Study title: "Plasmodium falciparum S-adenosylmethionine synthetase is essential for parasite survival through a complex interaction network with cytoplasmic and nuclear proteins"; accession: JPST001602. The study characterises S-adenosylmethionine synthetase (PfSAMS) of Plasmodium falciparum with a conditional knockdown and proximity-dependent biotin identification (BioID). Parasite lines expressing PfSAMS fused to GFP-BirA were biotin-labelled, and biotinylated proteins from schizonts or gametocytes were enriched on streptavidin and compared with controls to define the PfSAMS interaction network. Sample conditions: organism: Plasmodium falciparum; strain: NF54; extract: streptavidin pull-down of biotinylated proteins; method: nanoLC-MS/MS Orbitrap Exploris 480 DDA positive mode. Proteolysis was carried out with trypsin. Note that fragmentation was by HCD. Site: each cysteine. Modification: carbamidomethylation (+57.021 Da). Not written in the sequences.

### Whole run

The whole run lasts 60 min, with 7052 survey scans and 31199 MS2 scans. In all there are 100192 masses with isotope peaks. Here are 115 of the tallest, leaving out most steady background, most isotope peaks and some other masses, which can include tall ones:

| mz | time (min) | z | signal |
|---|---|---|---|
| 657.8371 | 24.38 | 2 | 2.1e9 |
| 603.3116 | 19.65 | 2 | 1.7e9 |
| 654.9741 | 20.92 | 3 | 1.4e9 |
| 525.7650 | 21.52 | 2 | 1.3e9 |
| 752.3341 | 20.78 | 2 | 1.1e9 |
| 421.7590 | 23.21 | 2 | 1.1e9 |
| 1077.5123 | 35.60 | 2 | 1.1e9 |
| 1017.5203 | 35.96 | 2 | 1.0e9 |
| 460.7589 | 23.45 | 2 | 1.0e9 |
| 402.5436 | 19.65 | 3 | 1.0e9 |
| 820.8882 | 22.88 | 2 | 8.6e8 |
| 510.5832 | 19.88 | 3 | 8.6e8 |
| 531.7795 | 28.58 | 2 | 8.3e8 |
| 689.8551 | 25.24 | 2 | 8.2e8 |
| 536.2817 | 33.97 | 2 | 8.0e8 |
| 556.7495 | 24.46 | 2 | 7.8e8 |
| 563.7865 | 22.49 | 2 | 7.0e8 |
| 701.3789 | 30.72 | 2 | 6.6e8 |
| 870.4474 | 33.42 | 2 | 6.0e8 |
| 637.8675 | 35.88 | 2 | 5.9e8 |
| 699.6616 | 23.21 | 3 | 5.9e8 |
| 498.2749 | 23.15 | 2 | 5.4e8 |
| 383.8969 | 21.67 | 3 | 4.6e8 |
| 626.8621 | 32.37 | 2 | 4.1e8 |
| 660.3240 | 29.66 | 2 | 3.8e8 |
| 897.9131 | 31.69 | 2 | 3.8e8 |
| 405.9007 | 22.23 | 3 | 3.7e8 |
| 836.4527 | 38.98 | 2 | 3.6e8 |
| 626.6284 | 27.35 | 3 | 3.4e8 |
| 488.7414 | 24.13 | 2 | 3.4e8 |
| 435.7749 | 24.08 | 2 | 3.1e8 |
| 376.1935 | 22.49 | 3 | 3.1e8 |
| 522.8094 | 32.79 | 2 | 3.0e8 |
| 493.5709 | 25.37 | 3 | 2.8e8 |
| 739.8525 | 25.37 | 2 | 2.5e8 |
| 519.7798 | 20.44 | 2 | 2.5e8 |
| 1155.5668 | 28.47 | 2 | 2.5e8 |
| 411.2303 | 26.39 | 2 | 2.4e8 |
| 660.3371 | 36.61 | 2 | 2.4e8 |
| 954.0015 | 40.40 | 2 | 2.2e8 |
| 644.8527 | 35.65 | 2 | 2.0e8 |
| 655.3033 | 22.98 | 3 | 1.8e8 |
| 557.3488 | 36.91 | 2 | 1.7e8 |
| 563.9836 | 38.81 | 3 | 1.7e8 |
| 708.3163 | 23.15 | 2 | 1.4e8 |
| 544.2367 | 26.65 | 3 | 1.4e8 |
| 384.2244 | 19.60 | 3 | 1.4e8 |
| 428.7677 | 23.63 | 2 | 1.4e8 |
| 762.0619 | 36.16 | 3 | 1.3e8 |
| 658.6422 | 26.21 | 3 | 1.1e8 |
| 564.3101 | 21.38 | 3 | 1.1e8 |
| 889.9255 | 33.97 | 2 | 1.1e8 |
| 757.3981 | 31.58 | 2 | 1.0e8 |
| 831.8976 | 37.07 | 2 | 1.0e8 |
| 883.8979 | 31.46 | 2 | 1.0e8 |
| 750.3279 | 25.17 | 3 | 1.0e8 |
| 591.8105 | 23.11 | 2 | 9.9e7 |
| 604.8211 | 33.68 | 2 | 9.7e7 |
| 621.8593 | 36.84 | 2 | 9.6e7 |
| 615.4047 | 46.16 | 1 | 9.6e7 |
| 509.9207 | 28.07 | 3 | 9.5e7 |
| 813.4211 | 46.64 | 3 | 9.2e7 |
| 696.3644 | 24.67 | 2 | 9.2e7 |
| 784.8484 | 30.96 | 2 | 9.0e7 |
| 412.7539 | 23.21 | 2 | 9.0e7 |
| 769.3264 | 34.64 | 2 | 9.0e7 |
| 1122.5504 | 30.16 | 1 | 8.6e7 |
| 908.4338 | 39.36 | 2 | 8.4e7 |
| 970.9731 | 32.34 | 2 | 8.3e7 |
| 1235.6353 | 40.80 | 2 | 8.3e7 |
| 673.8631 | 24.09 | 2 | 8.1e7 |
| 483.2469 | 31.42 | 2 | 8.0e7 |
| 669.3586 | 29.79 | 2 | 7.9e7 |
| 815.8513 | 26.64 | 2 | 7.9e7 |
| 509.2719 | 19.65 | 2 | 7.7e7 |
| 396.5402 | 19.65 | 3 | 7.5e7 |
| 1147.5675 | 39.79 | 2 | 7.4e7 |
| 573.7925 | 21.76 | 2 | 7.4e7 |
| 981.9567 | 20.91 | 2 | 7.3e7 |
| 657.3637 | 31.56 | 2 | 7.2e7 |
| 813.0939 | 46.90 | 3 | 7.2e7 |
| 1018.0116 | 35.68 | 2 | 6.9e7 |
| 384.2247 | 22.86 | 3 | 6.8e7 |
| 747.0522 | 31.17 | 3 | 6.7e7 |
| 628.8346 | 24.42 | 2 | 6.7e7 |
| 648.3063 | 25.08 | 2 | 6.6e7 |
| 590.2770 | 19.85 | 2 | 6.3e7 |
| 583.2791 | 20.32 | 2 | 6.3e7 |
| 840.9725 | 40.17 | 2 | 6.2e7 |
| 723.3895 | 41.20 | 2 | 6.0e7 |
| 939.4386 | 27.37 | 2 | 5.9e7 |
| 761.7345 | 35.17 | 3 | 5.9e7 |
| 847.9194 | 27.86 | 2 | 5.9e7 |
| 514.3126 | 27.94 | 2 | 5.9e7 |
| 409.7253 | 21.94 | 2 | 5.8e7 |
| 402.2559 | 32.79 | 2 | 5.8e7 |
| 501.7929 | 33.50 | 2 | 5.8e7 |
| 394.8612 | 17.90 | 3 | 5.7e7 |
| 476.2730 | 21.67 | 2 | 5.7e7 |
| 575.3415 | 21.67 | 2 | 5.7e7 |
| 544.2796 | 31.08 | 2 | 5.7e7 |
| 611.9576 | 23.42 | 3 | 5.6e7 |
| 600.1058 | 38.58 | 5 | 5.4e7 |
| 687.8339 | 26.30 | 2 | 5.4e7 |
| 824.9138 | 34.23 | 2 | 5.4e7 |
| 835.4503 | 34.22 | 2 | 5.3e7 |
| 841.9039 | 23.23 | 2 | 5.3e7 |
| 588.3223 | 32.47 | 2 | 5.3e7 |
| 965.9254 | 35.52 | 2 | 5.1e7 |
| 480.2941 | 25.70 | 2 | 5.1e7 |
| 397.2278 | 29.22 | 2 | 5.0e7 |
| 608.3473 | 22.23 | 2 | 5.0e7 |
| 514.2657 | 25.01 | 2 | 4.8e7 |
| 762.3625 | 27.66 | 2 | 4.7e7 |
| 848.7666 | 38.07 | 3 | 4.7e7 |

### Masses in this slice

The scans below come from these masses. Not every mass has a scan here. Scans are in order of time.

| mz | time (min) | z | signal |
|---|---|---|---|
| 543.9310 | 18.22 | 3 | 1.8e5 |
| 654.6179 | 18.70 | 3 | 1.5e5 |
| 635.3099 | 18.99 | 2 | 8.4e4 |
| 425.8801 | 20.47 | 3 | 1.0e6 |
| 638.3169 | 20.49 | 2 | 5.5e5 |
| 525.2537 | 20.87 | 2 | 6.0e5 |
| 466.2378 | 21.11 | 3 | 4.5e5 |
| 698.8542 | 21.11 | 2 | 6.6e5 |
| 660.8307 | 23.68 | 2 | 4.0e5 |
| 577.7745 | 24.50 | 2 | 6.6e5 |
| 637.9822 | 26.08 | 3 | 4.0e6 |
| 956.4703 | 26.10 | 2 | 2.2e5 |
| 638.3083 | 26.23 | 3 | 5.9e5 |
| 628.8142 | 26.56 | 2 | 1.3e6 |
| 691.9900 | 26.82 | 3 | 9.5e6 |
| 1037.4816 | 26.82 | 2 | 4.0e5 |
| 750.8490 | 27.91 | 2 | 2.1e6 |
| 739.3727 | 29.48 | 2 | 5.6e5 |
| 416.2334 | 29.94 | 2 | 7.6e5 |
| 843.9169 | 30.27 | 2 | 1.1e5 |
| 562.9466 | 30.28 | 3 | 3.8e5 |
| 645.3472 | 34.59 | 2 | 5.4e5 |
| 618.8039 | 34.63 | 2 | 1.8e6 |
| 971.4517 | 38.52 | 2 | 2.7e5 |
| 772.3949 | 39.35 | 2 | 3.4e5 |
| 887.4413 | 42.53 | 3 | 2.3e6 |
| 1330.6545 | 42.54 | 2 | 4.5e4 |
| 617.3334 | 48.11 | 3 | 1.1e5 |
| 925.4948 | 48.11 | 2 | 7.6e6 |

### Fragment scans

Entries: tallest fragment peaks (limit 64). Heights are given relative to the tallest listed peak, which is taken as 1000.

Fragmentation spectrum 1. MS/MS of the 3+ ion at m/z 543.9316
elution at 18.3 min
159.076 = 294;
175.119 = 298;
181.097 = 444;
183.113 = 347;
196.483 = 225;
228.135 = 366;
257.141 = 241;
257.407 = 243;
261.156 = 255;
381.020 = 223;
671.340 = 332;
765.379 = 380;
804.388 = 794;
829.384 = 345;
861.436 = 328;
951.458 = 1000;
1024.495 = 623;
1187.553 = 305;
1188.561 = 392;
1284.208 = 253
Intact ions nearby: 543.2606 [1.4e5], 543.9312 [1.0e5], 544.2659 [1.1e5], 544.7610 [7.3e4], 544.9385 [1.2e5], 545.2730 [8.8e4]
Marked peaks: 1024.495 = y8 | 1188.561 = y9 iso1 | 228.135 = b2 | 861.436 = y7 | 1187.553 = y9 | 261.156 = y2
Call: INNTYYEDDKINK
How sure: 90%

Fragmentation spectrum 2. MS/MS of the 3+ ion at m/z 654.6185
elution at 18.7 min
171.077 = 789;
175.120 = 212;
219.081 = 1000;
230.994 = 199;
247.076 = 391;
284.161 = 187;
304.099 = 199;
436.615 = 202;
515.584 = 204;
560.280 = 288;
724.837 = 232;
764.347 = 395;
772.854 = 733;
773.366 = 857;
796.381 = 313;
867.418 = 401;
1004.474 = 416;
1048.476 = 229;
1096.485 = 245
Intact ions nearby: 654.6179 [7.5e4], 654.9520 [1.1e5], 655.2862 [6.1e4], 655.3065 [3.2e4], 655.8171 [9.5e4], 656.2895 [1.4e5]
Marked peaks: 219.081 = a2 | 772.854 = y13²⁺ | 1004.474 = y8 | 867.418 = y7 | 764.347 = y13-NH3²⁺ | 247.076 = b2 | 796.381 = y6 | 175.120 = y1 | 304.099 = b3
Call: DMGNPSNNQHAMNNVYR
How sure: 90%

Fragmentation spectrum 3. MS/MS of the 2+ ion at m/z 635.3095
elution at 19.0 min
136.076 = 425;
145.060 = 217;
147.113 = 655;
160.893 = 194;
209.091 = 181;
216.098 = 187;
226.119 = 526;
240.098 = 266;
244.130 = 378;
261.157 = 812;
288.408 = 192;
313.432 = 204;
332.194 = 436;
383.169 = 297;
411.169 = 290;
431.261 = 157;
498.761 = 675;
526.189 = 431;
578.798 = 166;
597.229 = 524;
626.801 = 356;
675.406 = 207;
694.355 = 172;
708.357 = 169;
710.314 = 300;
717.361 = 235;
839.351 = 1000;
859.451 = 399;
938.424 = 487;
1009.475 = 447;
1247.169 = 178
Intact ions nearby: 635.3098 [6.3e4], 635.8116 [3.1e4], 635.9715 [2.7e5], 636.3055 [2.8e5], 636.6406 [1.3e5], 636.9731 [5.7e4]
Marked peaks: 839.351 = b8 | 261.157 = y2 | 498.761 = y9²⁺ | 147.113 = y1 | 597.229 = b6 | 938.424 = b9 | 1009.475 = b10 | 332.194 = y3 | 526.189 = b5 | 859.451 = y8 | 244.130 = y2-NH3 | 626.801 = parent-NH3²⁺ | 710.314 = b7 | 383.169 = a4 | 411.169 = b4 | 145.060 = b2 | 431.261 = y4
Call: SGEHDALEVANK
How sure: 99%

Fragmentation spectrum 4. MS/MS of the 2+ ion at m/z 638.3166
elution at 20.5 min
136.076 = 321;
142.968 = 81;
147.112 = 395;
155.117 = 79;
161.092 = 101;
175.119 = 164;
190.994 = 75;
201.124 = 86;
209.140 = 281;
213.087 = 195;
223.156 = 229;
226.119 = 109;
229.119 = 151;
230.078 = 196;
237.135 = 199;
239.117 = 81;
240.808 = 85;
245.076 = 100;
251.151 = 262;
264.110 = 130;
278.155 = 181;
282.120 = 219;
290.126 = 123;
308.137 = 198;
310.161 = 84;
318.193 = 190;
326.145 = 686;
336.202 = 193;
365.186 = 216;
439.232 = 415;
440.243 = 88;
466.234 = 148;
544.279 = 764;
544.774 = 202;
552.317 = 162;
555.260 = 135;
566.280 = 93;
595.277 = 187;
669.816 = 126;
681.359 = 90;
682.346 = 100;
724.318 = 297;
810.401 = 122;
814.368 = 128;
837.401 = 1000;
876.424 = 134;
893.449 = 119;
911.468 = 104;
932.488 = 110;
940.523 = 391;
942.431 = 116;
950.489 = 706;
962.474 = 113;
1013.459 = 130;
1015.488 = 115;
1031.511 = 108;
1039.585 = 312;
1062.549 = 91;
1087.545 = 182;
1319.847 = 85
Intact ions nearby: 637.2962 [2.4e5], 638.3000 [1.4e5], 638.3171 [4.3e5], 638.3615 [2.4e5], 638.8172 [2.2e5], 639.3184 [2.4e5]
Marked peaks: 837.401 = y7 | 544.279 = y9²⁺ | 950.489 = y8 | 326.145 = b3 | 439.232 = b4 | 147.112 = y1 | 724.318 = y6 | 251.151 = int. HL | 223.156 = int. HL-CO | 365.186 = y3 | 308.137 = b3-H2O | 595.277 = y5 | 1087.545 = y9 | 278.155 = y2 | 552.317 = b5 | 466.234 = y4 | 810.401 = b7 | 893.449 = b8-H2O | 932.488 = y8-H2O | 161.092 = a2 | 681.359 = b6 | 239.117 = int. TH
Call: STHLLEETSMK
How sure: 99%

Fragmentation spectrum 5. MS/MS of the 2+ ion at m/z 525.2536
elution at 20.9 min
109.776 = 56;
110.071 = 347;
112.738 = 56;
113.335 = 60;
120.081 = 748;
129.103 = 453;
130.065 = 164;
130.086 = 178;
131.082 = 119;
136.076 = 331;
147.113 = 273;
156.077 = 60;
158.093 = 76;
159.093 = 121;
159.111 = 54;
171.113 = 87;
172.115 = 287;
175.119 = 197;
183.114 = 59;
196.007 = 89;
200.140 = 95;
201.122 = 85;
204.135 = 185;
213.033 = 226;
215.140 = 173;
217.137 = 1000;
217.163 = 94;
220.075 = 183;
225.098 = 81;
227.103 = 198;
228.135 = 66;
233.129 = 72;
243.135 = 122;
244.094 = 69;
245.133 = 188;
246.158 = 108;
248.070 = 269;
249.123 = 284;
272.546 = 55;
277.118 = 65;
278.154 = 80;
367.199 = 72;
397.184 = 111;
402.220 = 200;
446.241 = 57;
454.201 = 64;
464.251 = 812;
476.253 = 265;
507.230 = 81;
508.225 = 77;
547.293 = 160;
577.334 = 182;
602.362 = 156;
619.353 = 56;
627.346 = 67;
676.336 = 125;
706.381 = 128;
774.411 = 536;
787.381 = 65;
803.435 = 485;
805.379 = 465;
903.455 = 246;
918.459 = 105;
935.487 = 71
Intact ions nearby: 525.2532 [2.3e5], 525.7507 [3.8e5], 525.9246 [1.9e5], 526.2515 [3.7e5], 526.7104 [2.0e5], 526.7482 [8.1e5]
Marked peaks: 217.137 = a2 | 805.379 = y7 | 129.103 = y1-H2O | 147.113 = y1 | 476.253 = y4 | 245.133 = b2 | 130.086 = y1-NH3 | 547.293 = y5 | 676.336 = y6 | 918.459 = y8 | 278.154 = y2
Call: MIEEAPTMK
How sure: 99%

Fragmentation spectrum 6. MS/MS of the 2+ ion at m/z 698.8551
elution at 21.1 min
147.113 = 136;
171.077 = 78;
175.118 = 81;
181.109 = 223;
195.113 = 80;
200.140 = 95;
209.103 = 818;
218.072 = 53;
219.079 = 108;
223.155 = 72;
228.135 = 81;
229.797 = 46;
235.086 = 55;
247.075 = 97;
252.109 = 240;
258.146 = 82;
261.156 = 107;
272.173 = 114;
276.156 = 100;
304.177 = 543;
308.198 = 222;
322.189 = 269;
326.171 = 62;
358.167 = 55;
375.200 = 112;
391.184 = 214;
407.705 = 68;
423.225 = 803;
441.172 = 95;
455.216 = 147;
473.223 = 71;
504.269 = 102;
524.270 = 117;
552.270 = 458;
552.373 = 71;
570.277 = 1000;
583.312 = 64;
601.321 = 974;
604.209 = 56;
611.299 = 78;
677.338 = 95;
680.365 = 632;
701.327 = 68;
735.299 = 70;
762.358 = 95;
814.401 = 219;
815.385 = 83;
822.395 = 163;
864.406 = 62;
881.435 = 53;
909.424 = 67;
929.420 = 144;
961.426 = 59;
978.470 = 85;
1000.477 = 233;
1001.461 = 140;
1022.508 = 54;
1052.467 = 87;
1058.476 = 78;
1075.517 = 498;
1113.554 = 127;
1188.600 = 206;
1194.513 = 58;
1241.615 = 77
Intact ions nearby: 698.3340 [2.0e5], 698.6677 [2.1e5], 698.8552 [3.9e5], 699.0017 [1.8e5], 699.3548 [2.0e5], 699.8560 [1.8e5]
Marked peaks: 209.103 = b2 | 304.177 = b3-H2O | 1075.517 = y9 | 322.189 = b3 | 181.109 = a2 | 1188.600 = y10 | 455.216 = b8²⁺ | 147.113 = y1 | 375.200 = y3 | 261.156 = y2 | 762.358 = b7 | 441.172 = int. PNND | 978.470 = y8 | 1241.615 = y11-H2O | 701.327 = int. PNNDFI | 909.424 = b8 | 961.426 = y8-NH3 | 358.167 = y3-NH3 | 1022.508 = b9
Call: HALPNNDFINNK
How sure: 99%

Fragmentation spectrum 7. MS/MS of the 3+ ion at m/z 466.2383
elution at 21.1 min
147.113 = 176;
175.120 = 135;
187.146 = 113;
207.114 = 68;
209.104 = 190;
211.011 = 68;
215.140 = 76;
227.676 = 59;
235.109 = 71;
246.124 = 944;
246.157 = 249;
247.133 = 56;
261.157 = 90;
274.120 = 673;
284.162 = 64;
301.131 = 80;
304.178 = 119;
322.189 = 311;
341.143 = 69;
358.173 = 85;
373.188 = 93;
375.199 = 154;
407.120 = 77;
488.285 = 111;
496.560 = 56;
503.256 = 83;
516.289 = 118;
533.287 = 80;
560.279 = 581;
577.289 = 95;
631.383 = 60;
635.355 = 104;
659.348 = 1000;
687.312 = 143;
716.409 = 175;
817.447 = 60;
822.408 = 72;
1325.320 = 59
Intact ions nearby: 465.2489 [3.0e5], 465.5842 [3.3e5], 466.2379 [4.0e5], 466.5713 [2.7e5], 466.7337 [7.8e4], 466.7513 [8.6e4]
The same neutral mass as scan 6, in a different charge state and at about the same time. Shared peaks include scan 6's b2, b3, y1, y2 and y3.
Marked peaks: 322.189 = b3 | 209.104 = b2 | 147.113 = y1 | 375.199 = y3 | 304.178 = b3-H2O | 488.285 = y4 | 635.355 = y5 | 261.157 = y2 | 358.173 = y3-NH3 | 533.287 = b5
Call: HALPNNDFINNK
How sure: 99%

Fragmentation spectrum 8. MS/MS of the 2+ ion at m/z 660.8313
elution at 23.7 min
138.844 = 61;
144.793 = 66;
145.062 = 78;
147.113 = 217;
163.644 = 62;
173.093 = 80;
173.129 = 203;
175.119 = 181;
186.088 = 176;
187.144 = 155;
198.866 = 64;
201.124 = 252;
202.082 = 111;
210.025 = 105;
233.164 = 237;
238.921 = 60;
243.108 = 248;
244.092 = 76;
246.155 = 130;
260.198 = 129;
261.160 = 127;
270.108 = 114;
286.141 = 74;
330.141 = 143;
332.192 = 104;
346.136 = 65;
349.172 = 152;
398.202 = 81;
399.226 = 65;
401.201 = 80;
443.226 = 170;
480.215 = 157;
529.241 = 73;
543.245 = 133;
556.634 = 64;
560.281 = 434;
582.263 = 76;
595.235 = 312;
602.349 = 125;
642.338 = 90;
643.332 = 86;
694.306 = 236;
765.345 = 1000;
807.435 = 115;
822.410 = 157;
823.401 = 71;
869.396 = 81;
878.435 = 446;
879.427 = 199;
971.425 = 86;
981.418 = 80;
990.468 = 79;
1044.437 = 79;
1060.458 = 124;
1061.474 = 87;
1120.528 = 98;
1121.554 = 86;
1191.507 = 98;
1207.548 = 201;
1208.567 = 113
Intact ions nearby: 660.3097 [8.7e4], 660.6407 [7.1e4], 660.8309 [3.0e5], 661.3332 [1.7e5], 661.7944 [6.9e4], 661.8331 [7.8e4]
Marked peaks: 765.345 = y7 | 878.435 = y8 | 595.235 = y5 | 201.124 = b2 | 694.306 = y6 | 147.113 = y1 | 173.129 = a2 | 1207.548 = y11 | 443.226 = b4 | 480.215 = y4 | 349.172 = y3 | 330.141 = int. SNQ | 1120.528 = y10 | 286.141 = int. AVD | 399.226 = int. IAVD
Call: ISNQIAVDMSDK
How sure: 99%

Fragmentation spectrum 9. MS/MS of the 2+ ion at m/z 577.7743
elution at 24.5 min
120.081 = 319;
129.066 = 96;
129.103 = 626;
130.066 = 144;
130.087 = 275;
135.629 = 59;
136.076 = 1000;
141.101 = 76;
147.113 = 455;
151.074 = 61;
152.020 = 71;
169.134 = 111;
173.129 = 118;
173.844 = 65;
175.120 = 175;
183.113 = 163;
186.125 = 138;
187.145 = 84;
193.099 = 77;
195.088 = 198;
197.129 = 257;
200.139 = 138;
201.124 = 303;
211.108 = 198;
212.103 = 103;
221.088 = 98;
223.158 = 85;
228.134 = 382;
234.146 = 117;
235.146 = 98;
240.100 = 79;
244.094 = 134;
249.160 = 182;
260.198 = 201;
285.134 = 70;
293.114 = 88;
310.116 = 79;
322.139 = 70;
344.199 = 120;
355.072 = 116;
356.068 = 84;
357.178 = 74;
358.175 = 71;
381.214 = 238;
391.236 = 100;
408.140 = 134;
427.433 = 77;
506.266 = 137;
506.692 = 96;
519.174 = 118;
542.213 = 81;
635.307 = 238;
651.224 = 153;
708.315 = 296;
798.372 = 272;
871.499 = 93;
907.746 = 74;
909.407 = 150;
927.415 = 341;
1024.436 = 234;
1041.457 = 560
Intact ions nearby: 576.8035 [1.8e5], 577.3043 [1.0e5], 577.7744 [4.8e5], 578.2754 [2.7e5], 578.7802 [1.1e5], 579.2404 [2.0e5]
Marked peaks: 136.076 = imm. Y | 129.103 = y1-H2O | 1041.457 = y8 | 147.113 = y1 | 228.134 = b2 | 927.415 = y7 | 130.087 = y1-NH3 | 798.372 = y6 | 635.307 = y5 | 1024.436 = y8-NH3 | 260.198 = y2 | 211.108 = b2-NH3 | 909.407 = y7-H2O | 200.139 = a2 | 506.266 = y4 | 244.094 = int. NE | 408.140 = int. YED | 391.236 = y3 | 293.114 = int. EY | 357.178 = b3
Call: INEYEDMIK
How sure: 99%

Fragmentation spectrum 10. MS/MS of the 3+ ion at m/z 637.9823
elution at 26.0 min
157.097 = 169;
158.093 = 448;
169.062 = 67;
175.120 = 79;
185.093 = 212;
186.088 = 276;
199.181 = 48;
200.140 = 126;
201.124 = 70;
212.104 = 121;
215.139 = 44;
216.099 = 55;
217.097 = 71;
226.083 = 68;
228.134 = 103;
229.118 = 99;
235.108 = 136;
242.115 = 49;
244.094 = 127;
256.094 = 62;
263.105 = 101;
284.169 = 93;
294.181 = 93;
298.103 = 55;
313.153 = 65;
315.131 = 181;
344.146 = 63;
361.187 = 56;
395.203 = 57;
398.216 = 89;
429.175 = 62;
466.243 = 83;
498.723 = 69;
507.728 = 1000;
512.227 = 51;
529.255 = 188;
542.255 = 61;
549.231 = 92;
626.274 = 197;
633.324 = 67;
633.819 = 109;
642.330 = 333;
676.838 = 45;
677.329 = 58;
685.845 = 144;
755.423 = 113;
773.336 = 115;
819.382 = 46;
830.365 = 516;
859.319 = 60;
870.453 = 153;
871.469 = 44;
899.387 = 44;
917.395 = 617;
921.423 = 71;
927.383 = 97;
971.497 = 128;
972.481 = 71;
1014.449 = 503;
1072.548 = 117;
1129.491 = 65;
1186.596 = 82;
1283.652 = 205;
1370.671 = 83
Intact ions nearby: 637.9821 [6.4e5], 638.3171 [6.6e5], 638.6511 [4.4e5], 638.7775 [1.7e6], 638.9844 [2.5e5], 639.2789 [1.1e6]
Marked peaks: 158.093 = a2 | 642.330 = y5 | 186.088 = b2 | 1283.652 = y11 | 529.255 = y4 | 315.131 = b3 | 870.453 = y7 | 685.845 = y12²⁺ | 971.497 = y8 | 1072.548 = y9 | 755.423 = y6 | 633.819 = y11-NH3²⁺ | 284.169 = y2 | 398.216 = y3 | 1370.671 = y12 | 1186.596 = y10 | 633.324 = y11-H2O²⁺ | 169.062 = b2-NH3 | 313.153 = int. PNT | 429.175 = b4 | 542.255 = b5 | 677.329 = y12-NH3²⁺ | 298.103 = b3-NH3 | 512.227 = y4-NH3 | 676.838 = y12-H2O²⁺
Call: NAENISPNTTDLIMNHK
How sure: 99%
Likely also present: FDPSGFCAGYR (2+), giving 175.120 = y1 | 263.105 = b2 | 395.203 = y3 | 466.243 = y4 | 626.274 = y5 | 830.365 = y7 | 917.395 = y8 | 1014.449 = y9

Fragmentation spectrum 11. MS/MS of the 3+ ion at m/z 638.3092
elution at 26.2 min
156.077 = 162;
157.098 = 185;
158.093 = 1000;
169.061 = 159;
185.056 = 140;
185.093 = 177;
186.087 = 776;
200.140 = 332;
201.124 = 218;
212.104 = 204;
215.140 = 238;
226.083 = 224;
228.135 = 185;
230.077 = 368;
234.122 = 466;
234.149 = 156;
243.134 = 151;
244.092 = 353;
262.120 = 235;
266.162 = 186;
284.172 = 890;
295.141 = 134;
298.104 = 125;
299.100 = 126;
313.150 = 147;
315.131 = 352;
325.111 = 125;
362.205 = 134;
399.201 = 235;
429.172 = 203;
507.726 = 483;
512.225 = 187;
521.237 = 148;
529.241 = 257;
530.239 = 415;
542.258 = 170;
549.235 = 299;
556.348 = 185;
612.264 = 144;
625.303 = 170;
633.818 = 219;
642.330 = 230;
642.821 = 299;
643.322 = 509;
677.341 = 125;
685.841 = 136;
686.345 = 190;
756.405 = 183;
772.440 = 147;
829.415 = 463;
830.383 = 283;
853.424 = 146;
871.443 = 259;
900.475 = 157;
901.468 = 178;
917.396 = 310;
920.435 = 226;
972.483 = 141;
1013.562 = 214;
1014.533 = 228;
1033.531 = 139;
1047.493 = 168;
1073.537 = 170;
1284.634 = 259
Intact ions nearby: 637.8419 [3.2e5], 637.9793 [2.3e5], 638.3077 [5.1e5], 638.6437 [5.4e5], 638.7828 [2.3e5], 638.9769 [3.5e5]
Against scan 10, the neutral mass is about 0.98 Da heavier. Recurring here: scan 10's b2, b3, b4, b5 and y2. Shifted by that mass: that scan's y3 to 399.201, y4 to 530.239, y5 to 643.322, y6 to 756.405, y7 to 871.443.
Marked peaks: 158.093 = a2 | 284.172 = y2 | 186.087 = b2 | 643.322 = y5 | 530.239 = y4 | 244.092 = int. EN | 315.131 = b3 | 200.140 = int. NI-CO | 642.821 = y11²⁺ | 1284.634 = y11 | 871.443 = y7 | 399.201 = y3 | 226.083 = int. EN-H2O | 633.818 = y11-H2O²⁺ | 201.124 = int. IS | 212.104 = int. PN | 429.172 = b4 | 686.345 = y12²⁺ | 266.162 = y2-H2O | 228.135 = int. NI | 157.098 = int. SP-CO | 756.405 = y6 | 185.093 = int. SP | 542.258 = b5 | 1073.537 = y9 | 169.061 = b2-NH3 | 313.150 = int. PNT | 853.424 = y7-H2O | 612.264 = b6-NH3 | 972.483 = y8 | 295.141 = int. PNT-H2O | 298.104 = b3-NH3
Call: NAENISPNTTDLIMN[Deamidated]HK
How sure: 99%

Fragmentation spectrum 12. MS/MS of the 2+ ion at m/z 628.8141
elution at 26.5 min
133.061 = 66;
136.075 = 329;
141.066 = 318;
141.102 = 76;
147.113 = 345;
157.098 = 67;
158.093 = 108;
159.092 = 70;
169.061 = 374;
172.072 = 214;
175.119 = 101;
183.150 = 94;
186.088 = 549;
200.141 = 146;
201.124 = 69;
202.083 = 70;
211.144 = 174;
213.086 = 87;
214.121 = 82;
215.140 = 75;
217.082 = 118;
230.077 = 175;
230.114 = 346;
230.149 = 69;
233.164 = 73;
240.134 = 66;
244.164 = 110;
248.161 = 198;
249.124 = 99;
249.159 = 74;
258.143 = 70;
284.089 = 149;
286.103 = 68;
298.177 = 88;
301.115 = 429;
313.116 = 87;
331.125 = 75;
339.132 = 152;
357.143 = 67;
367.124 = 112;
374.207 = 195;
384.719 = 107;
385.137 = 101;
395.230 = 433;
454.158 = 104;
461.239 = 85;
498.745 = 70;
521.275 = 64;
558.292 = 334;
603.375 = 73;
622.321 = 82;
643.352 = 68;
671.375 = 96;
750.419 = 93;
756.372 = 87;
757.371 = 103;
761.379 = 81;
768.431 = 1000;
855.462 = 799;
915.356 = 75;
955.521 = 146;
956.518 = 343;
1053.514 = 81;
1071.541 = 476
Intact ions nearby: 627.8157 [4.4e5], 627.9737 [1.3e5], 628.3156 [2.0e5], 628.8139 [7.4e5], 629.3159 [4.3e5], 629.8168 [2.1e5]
Marked peaks: 768.431 = y6 | 855.462 = y7 | 186.088 = b2 | 1071.541 = y9 | 395.230 = y3 | 301.115 = b3 | 169.061 = b2-NH3 | 147.113 = y1 | 956.518 = y8 | 558.292 = y4 | 136.075 = imm. Y | 248.161 = y2 | 374.207 = int. PLY | 230.077 = int. ND | 211.144 = int. PL | 284.089 = b3-NH3 | 217.082 = int. DT | 158.093 = a2 | 384.719 = y6²⁺ | 385.137 = b4-NH3 | 249.124 = int. FT | 671.375 = y5 | 183.150 = int. PL-CO | 750.419 = y6-H2O | 298.177 = int. SPL | 313.116 = int. NDT-H2O | 461.239 = int. SPLY | 622.321 = int. PLYFT | 331.125 = int. NDT | 202.083 = int. ND-CO | 230.149 = y2-H2O | 521.275 = int. PLYF
Call: ANDTSPLYFTK
How sure: 99%

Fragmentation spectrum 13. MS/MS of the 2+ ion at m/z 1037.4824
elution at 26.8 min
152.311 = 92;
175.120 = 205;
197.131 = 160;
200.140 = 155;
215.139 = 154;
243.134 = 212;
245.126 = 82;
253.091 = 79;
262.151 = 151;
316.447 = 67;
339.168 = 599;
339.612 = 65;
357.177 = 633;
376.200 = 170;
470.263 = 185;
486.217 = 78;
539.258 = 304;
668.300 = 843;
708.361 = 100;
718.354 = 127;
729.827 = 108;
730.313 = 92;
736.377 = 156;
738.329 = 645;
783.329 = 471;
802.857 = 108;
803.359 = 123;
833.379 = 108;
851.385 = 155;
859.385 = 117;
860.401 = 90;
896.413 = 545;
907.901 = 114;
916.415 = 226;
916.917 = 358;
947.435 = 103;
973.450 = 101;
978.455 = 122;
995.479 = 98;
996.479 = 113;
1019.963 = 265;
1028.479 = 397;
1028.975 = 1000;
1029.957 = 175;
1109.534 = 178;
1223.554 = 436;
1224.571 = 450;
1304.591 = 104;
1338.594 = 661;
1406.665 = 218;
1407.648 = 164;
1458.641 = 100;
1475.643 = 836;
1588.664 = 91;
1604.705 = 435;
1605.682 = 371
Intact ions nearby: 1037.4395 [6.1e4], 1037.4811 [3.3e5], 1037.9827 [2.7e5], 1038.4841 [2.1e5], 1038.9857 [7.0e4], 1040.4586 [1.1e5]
Marked peaks: 1028.975 = parent-NH3²⁺ | 668.300 = y5 | 1475.643 = y12 | 1338.594 = y11 | 738.329 = y12²⁺ | 357.177 = b3 | 339.168 = b3-H2O | 896.413 = y7 | 783.329 = y6 | 1223.554 = y10 | 1604.705 = y13 | 1028.479 = parent-H2O²⁺ | 916.917 = y15²⁺ iso1 | 539.258 = y4 | 916.415 = y15²⁺ | 1406.665 = b12 | 243.134 = b2 | 175.120 = y1 | 470.263 = b4 | 1109.534 = y9 | 376.200 = y3 | 851.385 = b7 | 215.139 = a2 | 262.151 = y2 | 718.354 = b6-H2O | 803.359 = y13²⁺ iso1 | 978.455 = y8-NH3 | 859.385 = y14²⁺ | 907.901 = y15-NH3²⁺ | 996.479 = y8 iso1 | 833.379 = b7-H2O | 729.827 = y12-NH3²⁺ | 802.857 = y13²⁺ | 947.435 = b8-H2O | 1458.641 = y12-NH3 | 995.479 = y8 | 245.126 = y2-NH3 | 253.091 = int. HD
Call: ELNLEHDNNVLDEYNSR
How sure: 99%

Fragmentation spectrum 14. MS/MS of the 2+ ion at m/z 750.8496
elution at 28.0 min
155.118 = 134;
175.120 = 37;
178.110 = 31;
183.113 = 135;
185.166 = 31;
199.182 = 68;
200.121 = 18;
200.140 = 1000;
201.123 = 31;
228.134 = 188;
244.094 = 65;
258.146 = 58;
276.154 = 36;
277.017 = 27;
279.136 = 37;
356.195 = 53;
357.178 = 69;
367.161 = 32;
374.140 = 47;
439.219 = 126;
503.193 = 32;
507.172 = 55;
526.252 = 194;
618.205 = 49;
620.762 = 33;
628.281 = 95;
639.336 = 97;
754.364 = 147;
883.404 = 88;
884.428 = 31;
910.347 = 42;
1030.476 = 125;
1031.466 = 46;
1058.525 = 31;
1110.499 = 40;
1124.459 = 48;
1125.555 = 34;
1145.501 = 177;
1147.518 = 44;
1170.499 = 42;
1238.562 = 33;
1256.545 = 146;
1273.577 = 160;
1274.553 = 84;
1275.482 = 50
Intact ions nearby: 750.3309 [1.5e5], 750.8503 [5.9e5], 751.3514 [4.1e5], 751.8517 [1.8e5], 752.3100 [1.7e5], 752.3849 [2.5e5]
Marked peaks: 200.140 = a2 | 526.252 = y4 | 228.134 = b2 | 1145.501 = y9 | 754.364 = y6 | 1256.545 = y10-NH3 | 183.113 = int. IS-H2O | 439.219 = y3 | 1030.476 = y8 | 639.336 = y5 | 628.281 = y10-H2O²⁺ | 883.404 = y7 | 357.178 = int. IQD | 244.094 = int. QD | 258.146 = y2-H2O | 507.172 = int. DFED | 356.195 = b3 | 276.154 = y2 | 201.123 = int. IS
Call: NIQDFEDISYEK
How sure: 99%

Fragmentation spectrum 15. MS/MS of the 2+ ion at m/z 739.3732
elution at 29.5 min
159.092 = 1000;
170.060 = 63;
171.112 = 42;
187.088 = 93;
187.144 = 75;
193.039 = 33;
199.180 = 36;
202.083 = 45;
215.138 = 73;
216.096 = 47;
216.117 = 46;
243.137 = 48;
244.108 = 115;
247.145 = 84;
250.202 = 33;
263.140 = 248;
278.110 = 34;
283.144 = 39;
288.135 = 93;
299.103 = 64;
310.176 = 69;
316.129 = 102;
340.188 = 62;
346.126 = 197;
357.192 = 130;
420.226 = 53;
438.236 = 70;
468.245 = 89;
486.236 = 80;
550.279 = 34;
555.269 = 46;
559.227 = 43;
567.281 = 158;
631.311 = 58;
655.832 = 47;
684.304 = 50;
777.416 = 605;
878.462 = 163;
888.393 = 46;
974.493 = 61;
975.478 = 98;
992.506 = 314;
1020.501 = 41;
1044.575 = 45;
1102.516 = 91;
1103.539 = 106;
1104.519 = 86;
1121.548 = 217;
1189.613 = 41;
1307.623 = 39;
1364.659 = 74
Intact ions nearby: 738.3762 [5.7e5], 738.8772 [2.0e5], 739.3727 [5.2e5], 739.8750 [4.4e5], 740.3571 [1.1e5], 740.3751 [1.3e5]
Marked peaks: 159.092 = imm. W | 777.416 = y6 | 992.506 = y8 | 1121.548 = y9 | 878.462 = y7 | 567.281 = y4 | 357.192 = b3 | 244.108 = int. GW | 1103.539 = y9-H2O | 316.129 = int. WE | 975.478 = y8-NH3 | 288.135 = int. WE-CO | 468.245 = int. PIEQ | 1104.519 = y9-NH3 | 486.236 = b4 | 1364.659 = y11 | 438.236 = y3 | 310.176 = y2 | 340.188 = int. PIE | 974.493 = y8-H2O | 631.311 = int. PIEQY | 420.226 = y3-H2O | 684.304 = b6-NH3 | 216.096 = int. NT | 171.112 = b2 | 1307.623 = y10
Call: LGWENTPIEQYK
How sure: 99%

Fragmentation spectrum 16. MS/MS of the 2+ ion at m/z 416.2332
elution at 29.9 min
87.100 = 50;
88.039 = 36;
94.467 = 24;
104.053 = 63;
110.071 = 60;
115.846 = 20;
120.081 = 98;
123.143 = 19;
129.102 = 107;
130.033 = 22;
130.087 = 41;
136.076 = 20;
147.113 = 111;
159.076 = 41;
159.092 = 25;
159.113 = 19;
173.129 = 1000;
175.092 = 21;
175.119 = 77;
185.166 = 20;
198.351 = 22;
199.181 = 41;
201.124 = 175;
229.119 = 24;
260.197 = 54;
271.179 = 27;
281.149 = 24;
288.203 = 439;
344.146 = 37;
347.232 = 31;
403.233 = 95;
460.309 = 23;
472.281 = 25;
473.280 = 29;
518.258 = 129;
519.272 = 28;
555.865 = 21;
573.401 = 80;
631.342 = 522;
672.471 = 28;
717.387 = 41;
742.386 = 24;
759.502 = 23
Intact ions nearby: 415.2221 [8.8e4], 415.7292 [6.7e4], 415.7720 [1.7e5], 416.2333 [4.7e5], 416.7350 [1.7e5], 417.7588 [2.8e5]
Marked peaks: 173.129 = a2 | 631.342 = y5 | 288.203 = y2 | 201.124 = b2 | 518.258 = y4 | 403.233 = y3 | 175.119 = y1 | 344.146 = int. LDD | 88.039 = imm. D | 271.179 = y2-NH3 | 229.119 = int. LD
Call: SILDDLR
How sure: 85%
Runners-up: something unlisted (15%)

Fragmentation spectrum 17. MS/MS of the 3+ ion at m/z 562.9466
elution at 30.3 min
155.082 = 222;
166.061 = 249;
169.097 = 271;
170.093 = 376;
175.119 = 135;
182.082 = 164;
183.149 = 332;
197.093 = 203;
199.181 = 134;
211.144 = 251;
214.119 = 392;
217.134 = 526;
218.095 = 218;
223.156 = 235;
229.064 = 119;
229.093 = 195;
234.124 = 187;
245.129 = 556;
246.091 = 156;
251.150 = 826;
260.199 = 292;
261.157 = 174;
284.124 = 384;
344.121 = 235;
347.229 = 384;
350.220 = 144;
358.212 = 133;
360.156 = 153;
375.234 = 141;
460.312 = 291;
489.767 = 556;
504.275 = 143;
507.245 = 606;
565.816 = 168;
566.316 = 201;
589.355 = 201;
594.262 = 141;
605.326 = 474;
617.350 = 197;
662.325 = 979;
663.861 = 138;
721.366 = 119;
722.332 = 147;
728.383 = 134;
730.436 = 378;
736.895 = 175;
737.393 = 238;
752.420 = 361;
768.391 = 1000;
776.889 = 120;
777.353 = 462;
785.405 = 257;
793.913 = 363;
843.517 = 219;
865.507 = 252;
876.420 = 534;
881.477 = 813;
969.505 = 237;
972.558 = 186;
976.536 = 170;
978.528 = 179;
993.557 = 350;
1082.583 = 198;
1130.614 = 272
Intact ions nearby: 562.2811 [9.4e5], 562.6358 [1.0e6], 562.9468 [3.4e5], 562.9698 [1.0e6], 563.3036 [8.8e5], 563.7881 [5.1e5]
Marked peaks: 969.505 = y8 | 218.095 = a2 | 1082.583 = y9 | 261.157 = y2 | 246.091 = b2 | 663.861 = y11²⁺ | 721.366 = y12²⁺ | 229.064 = b2-NH3
Call: NMDPFIESEHIINK
How sure: 90%
Likely also present: VNNDLHQIYEISLK (3+), giving 214.119 = b2 | 260.199 = y2 | 347.229 = y3 | 460.312 = y4 | 589.355 = y5 | 752.420 = y6 | 865.507 = y7 | 993.557 = y8

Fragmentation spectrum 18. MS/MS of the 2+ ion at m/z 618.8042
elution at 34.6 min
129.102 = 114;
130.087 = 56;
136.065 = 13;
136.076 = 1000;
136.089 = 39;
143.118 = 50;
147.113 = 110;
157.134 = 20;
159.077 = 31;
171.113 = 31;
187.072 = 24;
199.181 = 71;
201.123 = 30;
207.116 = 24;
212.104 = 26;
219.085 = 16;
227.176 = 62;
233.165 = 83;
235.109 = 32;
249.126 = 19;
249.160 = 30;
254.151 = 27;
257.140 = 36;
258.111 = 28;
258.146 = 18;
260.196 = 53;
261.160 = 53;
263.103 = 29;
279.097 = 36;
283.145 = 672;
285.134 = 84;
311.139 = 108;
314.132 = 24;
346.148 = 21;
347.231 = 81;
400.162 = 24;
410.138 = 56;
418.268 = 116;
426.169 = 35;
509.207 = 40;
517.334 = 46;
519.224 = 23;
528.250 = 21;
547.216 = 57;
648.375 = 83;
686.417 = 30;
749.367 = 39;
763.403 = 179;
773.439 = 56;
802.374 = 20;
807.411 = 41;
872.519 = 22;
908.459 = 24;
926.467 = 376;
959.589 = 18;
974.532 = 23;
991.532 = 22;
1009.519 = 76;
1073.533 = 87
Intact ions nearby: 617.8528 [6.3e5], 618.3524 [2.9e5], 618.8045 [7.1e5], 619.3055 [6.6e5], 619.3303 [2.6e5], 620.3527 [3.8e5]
Marked peaks: 136.076 = imm. Y | 283.145 = a2 | 926.467 = y8 | 763.403 = y7 | 418.268 = y4 | 129.102 = y1-H2O | 147.113 = y1 | 311.139 = b2 | 1073.533 = y9 | 648.375 = y6 | 347.231 = y3 | 410.138 = int. YDM | 130.087 = y1-NH3 | 260.196 = y2 | 143.118 = int. VA-CO | 517.334 = y5 | 509.207 = int. YDMV | 279.097 = int. YD | 426.169 = int. FYD | 171.113 = int. VA | 159.077 = int. AS | 201.123 = int. SL | 908.459 = y8-H2O | 258.146 = int. VAS
Call: YFYDMVASLK
How sure: 99%

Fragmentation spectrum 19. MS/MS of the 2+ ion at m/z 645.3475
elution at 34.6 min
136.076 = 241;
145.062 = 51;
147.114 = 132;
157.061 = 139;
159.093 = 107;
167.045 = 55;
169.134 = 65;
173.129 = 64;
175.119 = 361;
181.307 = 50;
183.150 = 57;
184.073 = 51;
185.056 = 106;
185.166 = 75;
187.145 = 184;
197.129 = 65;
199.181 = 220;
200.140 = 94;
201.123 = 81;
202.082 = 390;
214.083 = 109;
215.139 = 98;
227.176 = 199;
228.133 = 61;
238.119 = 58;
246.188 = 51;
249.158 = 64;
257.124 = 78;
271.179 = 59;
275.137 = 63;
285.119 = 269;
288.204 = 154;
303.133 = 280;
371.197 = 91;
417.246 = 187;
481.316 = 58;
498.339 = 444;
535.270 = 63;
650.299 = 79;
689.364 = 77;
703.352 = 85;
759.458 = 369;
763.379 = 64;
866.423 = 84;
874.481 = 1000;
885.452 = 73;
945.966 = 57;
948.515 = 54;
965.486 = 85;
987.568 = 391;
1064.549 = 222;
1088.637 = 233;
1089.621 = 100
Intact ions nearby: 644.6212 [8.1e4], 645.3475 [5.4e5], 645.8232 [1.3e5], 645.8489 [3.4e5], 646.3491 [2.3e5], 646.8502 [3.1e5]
Marked peaks: 874.481 = y7 | 498.339 = y4 | 987.568 = y8 | 202.082 = b2 | 759.458 = y6 | 175.119 = y1 | 303.133 = b3 | 285.119 = b3-H2O | 199.181 = int. LL-CO | 227.176 = int. LL | 187.145 = int. TI-CO | 288.204 = y2 | 185.056 = b2-NH3 | 215.139 = int. TI | 197.129 = int. TI-H2O | 275.137 = a3 | 271.179 = y2-NH3 | 481.316 = y4-NH3 | 184.073 = b2-H2O
Call: SNTIDNFPLLR
How sure: 99%

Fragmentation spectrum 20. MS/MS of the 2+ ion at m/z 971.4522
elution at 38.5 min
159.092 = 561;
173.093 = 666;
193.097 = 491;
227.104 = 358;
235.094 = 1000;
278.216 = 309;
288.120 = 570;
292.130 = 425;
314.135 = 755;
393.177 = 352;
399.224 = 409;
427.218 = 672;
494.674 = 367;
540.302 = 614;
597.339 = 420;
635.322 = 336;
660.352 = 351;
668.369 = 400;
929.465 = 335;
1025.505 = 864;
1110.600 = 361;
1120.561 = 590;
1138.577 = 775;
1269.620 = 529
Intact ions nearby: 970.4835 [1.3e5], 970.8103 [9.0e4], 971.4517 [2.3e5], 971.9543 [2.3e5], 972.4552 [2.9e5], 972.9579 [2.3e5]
Marked peaks: 235.094 = y2 | 1025.505 = b11 | 1138.577 = b12 | 314.135 = b3 | 427.218 = b4 | 173.093 = int. AT | 540.302 = b5 | 1120.561 = b12-H2O | 288.120 = y3-H2O | 1269.620 = b13 | 292.130 = int. GYA | 399.224 = a4 | 668.369 = b7 | 227.104 = int. PE | 393.177 = int. GYAT
Call: SPELIGAGDQGIMFGYATD
How sure: 90%

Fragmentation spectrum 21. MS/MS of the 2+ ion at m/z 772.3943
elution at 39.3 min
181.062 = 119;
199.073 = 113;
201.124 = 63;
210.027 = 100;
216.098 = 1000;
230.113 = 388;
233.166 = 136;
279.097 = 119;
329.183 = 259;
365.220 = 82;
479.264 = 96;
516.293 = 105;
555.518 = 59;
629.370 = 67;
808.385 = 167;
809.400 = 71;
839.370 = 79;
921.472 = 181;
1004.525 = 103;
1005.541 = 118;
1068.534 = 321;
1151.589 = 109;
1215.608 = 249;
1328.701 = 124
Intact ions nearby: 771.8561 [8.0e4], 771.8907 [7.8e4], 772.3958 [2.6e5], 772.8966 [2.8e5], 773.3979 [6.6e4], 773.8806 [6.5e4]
Marked peaks: 216.098 = b2 | 1068.534 = y9 | 329.183 = b3 | 1215.608 = y10 | 921.472 = y8 | 808.385 = y7 | 1328.701 = y11 | 199.073 = b2-NH3 | 479.264 = y4 | 365.220 = y3
Call: SQIFFIDDVNAFK
How sure: 99%

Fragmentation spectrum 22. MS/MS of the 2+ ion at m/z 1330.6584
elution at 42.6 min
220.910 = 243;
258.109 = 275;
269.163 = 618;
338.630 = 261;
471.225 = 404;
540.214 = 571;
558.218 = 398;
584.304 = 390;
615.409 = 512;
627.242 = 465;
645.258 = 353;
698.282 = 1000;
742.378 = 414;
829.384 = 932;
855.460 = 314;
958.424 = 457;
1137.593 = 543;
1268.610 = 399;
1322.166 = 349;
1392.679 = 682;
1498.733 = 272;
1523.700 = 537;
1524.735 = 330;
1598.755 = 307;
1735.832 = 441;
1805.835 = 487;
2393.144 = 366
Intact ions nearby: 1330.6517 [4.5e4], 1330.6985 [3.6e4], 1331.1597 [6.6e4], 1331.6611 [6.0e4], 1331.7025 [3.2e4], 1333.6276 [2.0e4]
Marked peaks: 1392.679 = b14 | 269.163 = y2 | 1137.593 = y11 | 1523.700 = b15 | 1805.835 = b18 | 742.378 = y7 | 471.225 = y4 | 1268.610 = y12 | 584.304 = y5 | 855.460 = b9 | 258.109 = int. ADA
Call: VADALTNAVAHVDDMPNALSALSDLH
How sure: 90%

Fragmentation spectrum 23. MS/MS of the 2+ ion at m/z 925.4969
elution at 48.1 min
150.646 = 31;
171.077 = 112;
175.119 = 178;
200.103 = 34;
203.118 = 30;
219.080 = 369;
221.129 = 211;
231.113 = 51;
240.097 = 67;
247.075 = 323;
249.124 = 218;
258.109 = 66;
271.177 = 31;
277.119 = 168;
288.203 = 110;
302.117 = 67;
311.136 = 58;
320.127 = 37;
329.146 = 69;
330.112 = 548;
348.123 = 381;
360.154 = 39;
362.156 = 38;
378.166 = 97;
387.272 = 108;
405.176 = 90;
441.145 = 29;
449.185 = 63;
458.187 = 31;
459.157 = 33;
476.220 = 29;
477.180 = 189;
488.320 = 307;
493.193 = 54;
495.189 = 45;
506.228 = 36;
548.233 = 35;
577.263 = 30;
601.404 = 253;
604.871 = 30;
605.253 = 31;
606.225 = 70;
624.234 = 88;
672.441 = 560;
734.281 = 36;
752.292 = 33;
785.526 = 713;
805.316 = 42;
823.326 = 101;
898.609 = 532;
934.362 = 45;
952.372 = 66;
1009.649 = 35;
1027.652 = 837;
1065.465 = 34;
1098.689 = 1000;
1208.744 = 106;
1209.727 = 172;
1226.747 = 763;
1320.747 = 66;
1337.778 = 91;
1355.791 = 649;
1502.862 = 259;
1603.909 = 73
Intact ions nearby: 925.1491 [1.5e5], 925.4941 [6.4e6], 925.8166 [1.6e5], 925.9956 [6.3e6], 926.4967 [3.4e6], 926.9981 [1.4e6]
Marked peaks: 1098.689 = y10 | 1027.652 = y9 | 1226.747 = y11 | 785.526 = y7 | 1355.791 = y12 | 672.441 = y6 | 330.112 = b3-H2O | 898.609 = y8 | 348.123 = b3 | 219.080 = a2 | 247.075 = b2 | 488.320 = y4 | 1502.862 = y13 | 601.404 = y5 | 249.124 = int. TF | 221.129 = int. TF-CO | 477.180 = b4-H2O | 175.119 = y1 | 1209.727 = y11-NH3 | 277.119 = int. FE | 288.203 = y2 | 387.272 = y3 | 1208.744 = y11-H2O | 823.326 = b7 | 378.166 = int. TFE | 1337.778 = y12-H2O | 405.176 = int. FEQ | 624.234 = b5 | 1603.909 = y14 | 606.225 = b5-H2O | 329.146 = int. EQA | 240.097 = int. EQ-H2O | 258.109 = int. EQ | 952.372 = b8 | 311.136 = int. EQA-H2O | 231.113 = int. TF-H2O | 934.362 = b8-H2O | 495.189 = b4 | 805.316 = b7-H2O | 360.154 = int. TFE-H2O | 320.127 = a3 | 506.228 = int. TFEQ | 734.281 = b6-H2O | 1009.649 = y9-H2O | 200.103 = int. QA | 1065.465 = b9 | 752.292 = b6 | 271.177 = y2-NH3 | 458.187 = int. EQAE | 604.871 = y11-H2O²⁺
Call: DMTFEQAEILALTVLR
How sure: 99%

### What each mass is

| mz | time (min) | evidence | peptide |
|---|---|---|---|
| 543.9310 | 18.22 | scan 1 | INNTYYEDDKINK |
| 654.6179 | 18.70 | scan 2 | DMGNPSNNQHAMNNVYR |
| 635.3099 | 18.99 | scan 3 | SGEHDALEVANK |
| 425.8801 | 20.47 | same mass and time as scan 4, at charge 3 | STHLLEETSMK |
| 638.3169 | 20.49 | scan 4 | STHLLEETSMK |
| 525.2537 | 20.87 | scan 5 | MIEEAPTMK |
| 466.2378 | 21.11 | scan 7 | HALPNNDFINNK |
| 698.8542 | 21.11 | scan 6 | HALPNNDFINNK |
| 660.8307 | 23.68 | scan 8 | ISNQIAVDMSDK |
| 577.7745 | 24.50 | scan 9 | INEYEDMIK |
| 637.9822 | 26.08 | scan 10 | NAENISPNTTDLIMNHK |
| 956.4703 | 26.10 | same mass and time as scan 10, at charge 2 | NAENISPNTTDLIMNHK |
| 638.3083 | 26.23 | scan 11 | NAENISPNTTDLIMN[Deamidated]HK |
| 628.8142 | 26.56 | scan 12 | ANDTSPLYFTK |
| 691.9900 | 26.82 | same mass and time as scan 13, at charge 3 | ELNLEHDNNVLDEYNSR |
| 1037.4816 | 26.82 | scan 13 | ELNLEHDNNVLDEYNSR |
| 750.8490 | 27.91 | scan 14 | NIQDFEDISYEK |
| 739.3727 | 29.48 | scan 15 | LGWENTPIEQYK |
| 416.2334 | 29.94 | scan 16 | SILDDLR |
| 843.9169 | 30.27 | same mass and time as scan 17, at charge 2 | NMDPFIESEHIINK |
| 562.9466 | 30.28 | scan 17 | NMDPFIESEHIINK |
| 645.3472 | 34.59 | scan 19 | SNTIDNFPLLR |
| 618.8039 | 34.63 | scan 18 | YFYDMVASLK |
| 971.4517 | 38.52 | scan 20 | SPELIGAGDQGIMFGYATD |
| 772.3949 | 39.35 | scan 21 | SQIFFIDDVNAFK |
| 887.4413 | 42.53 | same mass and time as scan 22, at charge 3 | VADALTNAVAHVDDMPNALSALSDLH |
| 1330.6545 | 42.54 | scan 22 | VADALTNAVAHVDDMPNALSALSDLH |
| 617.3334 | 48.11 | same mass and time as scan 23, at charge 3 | DMTFEQAEILALTVLR |
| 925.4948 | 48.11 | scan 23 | DMTFEQAEILALTVLR |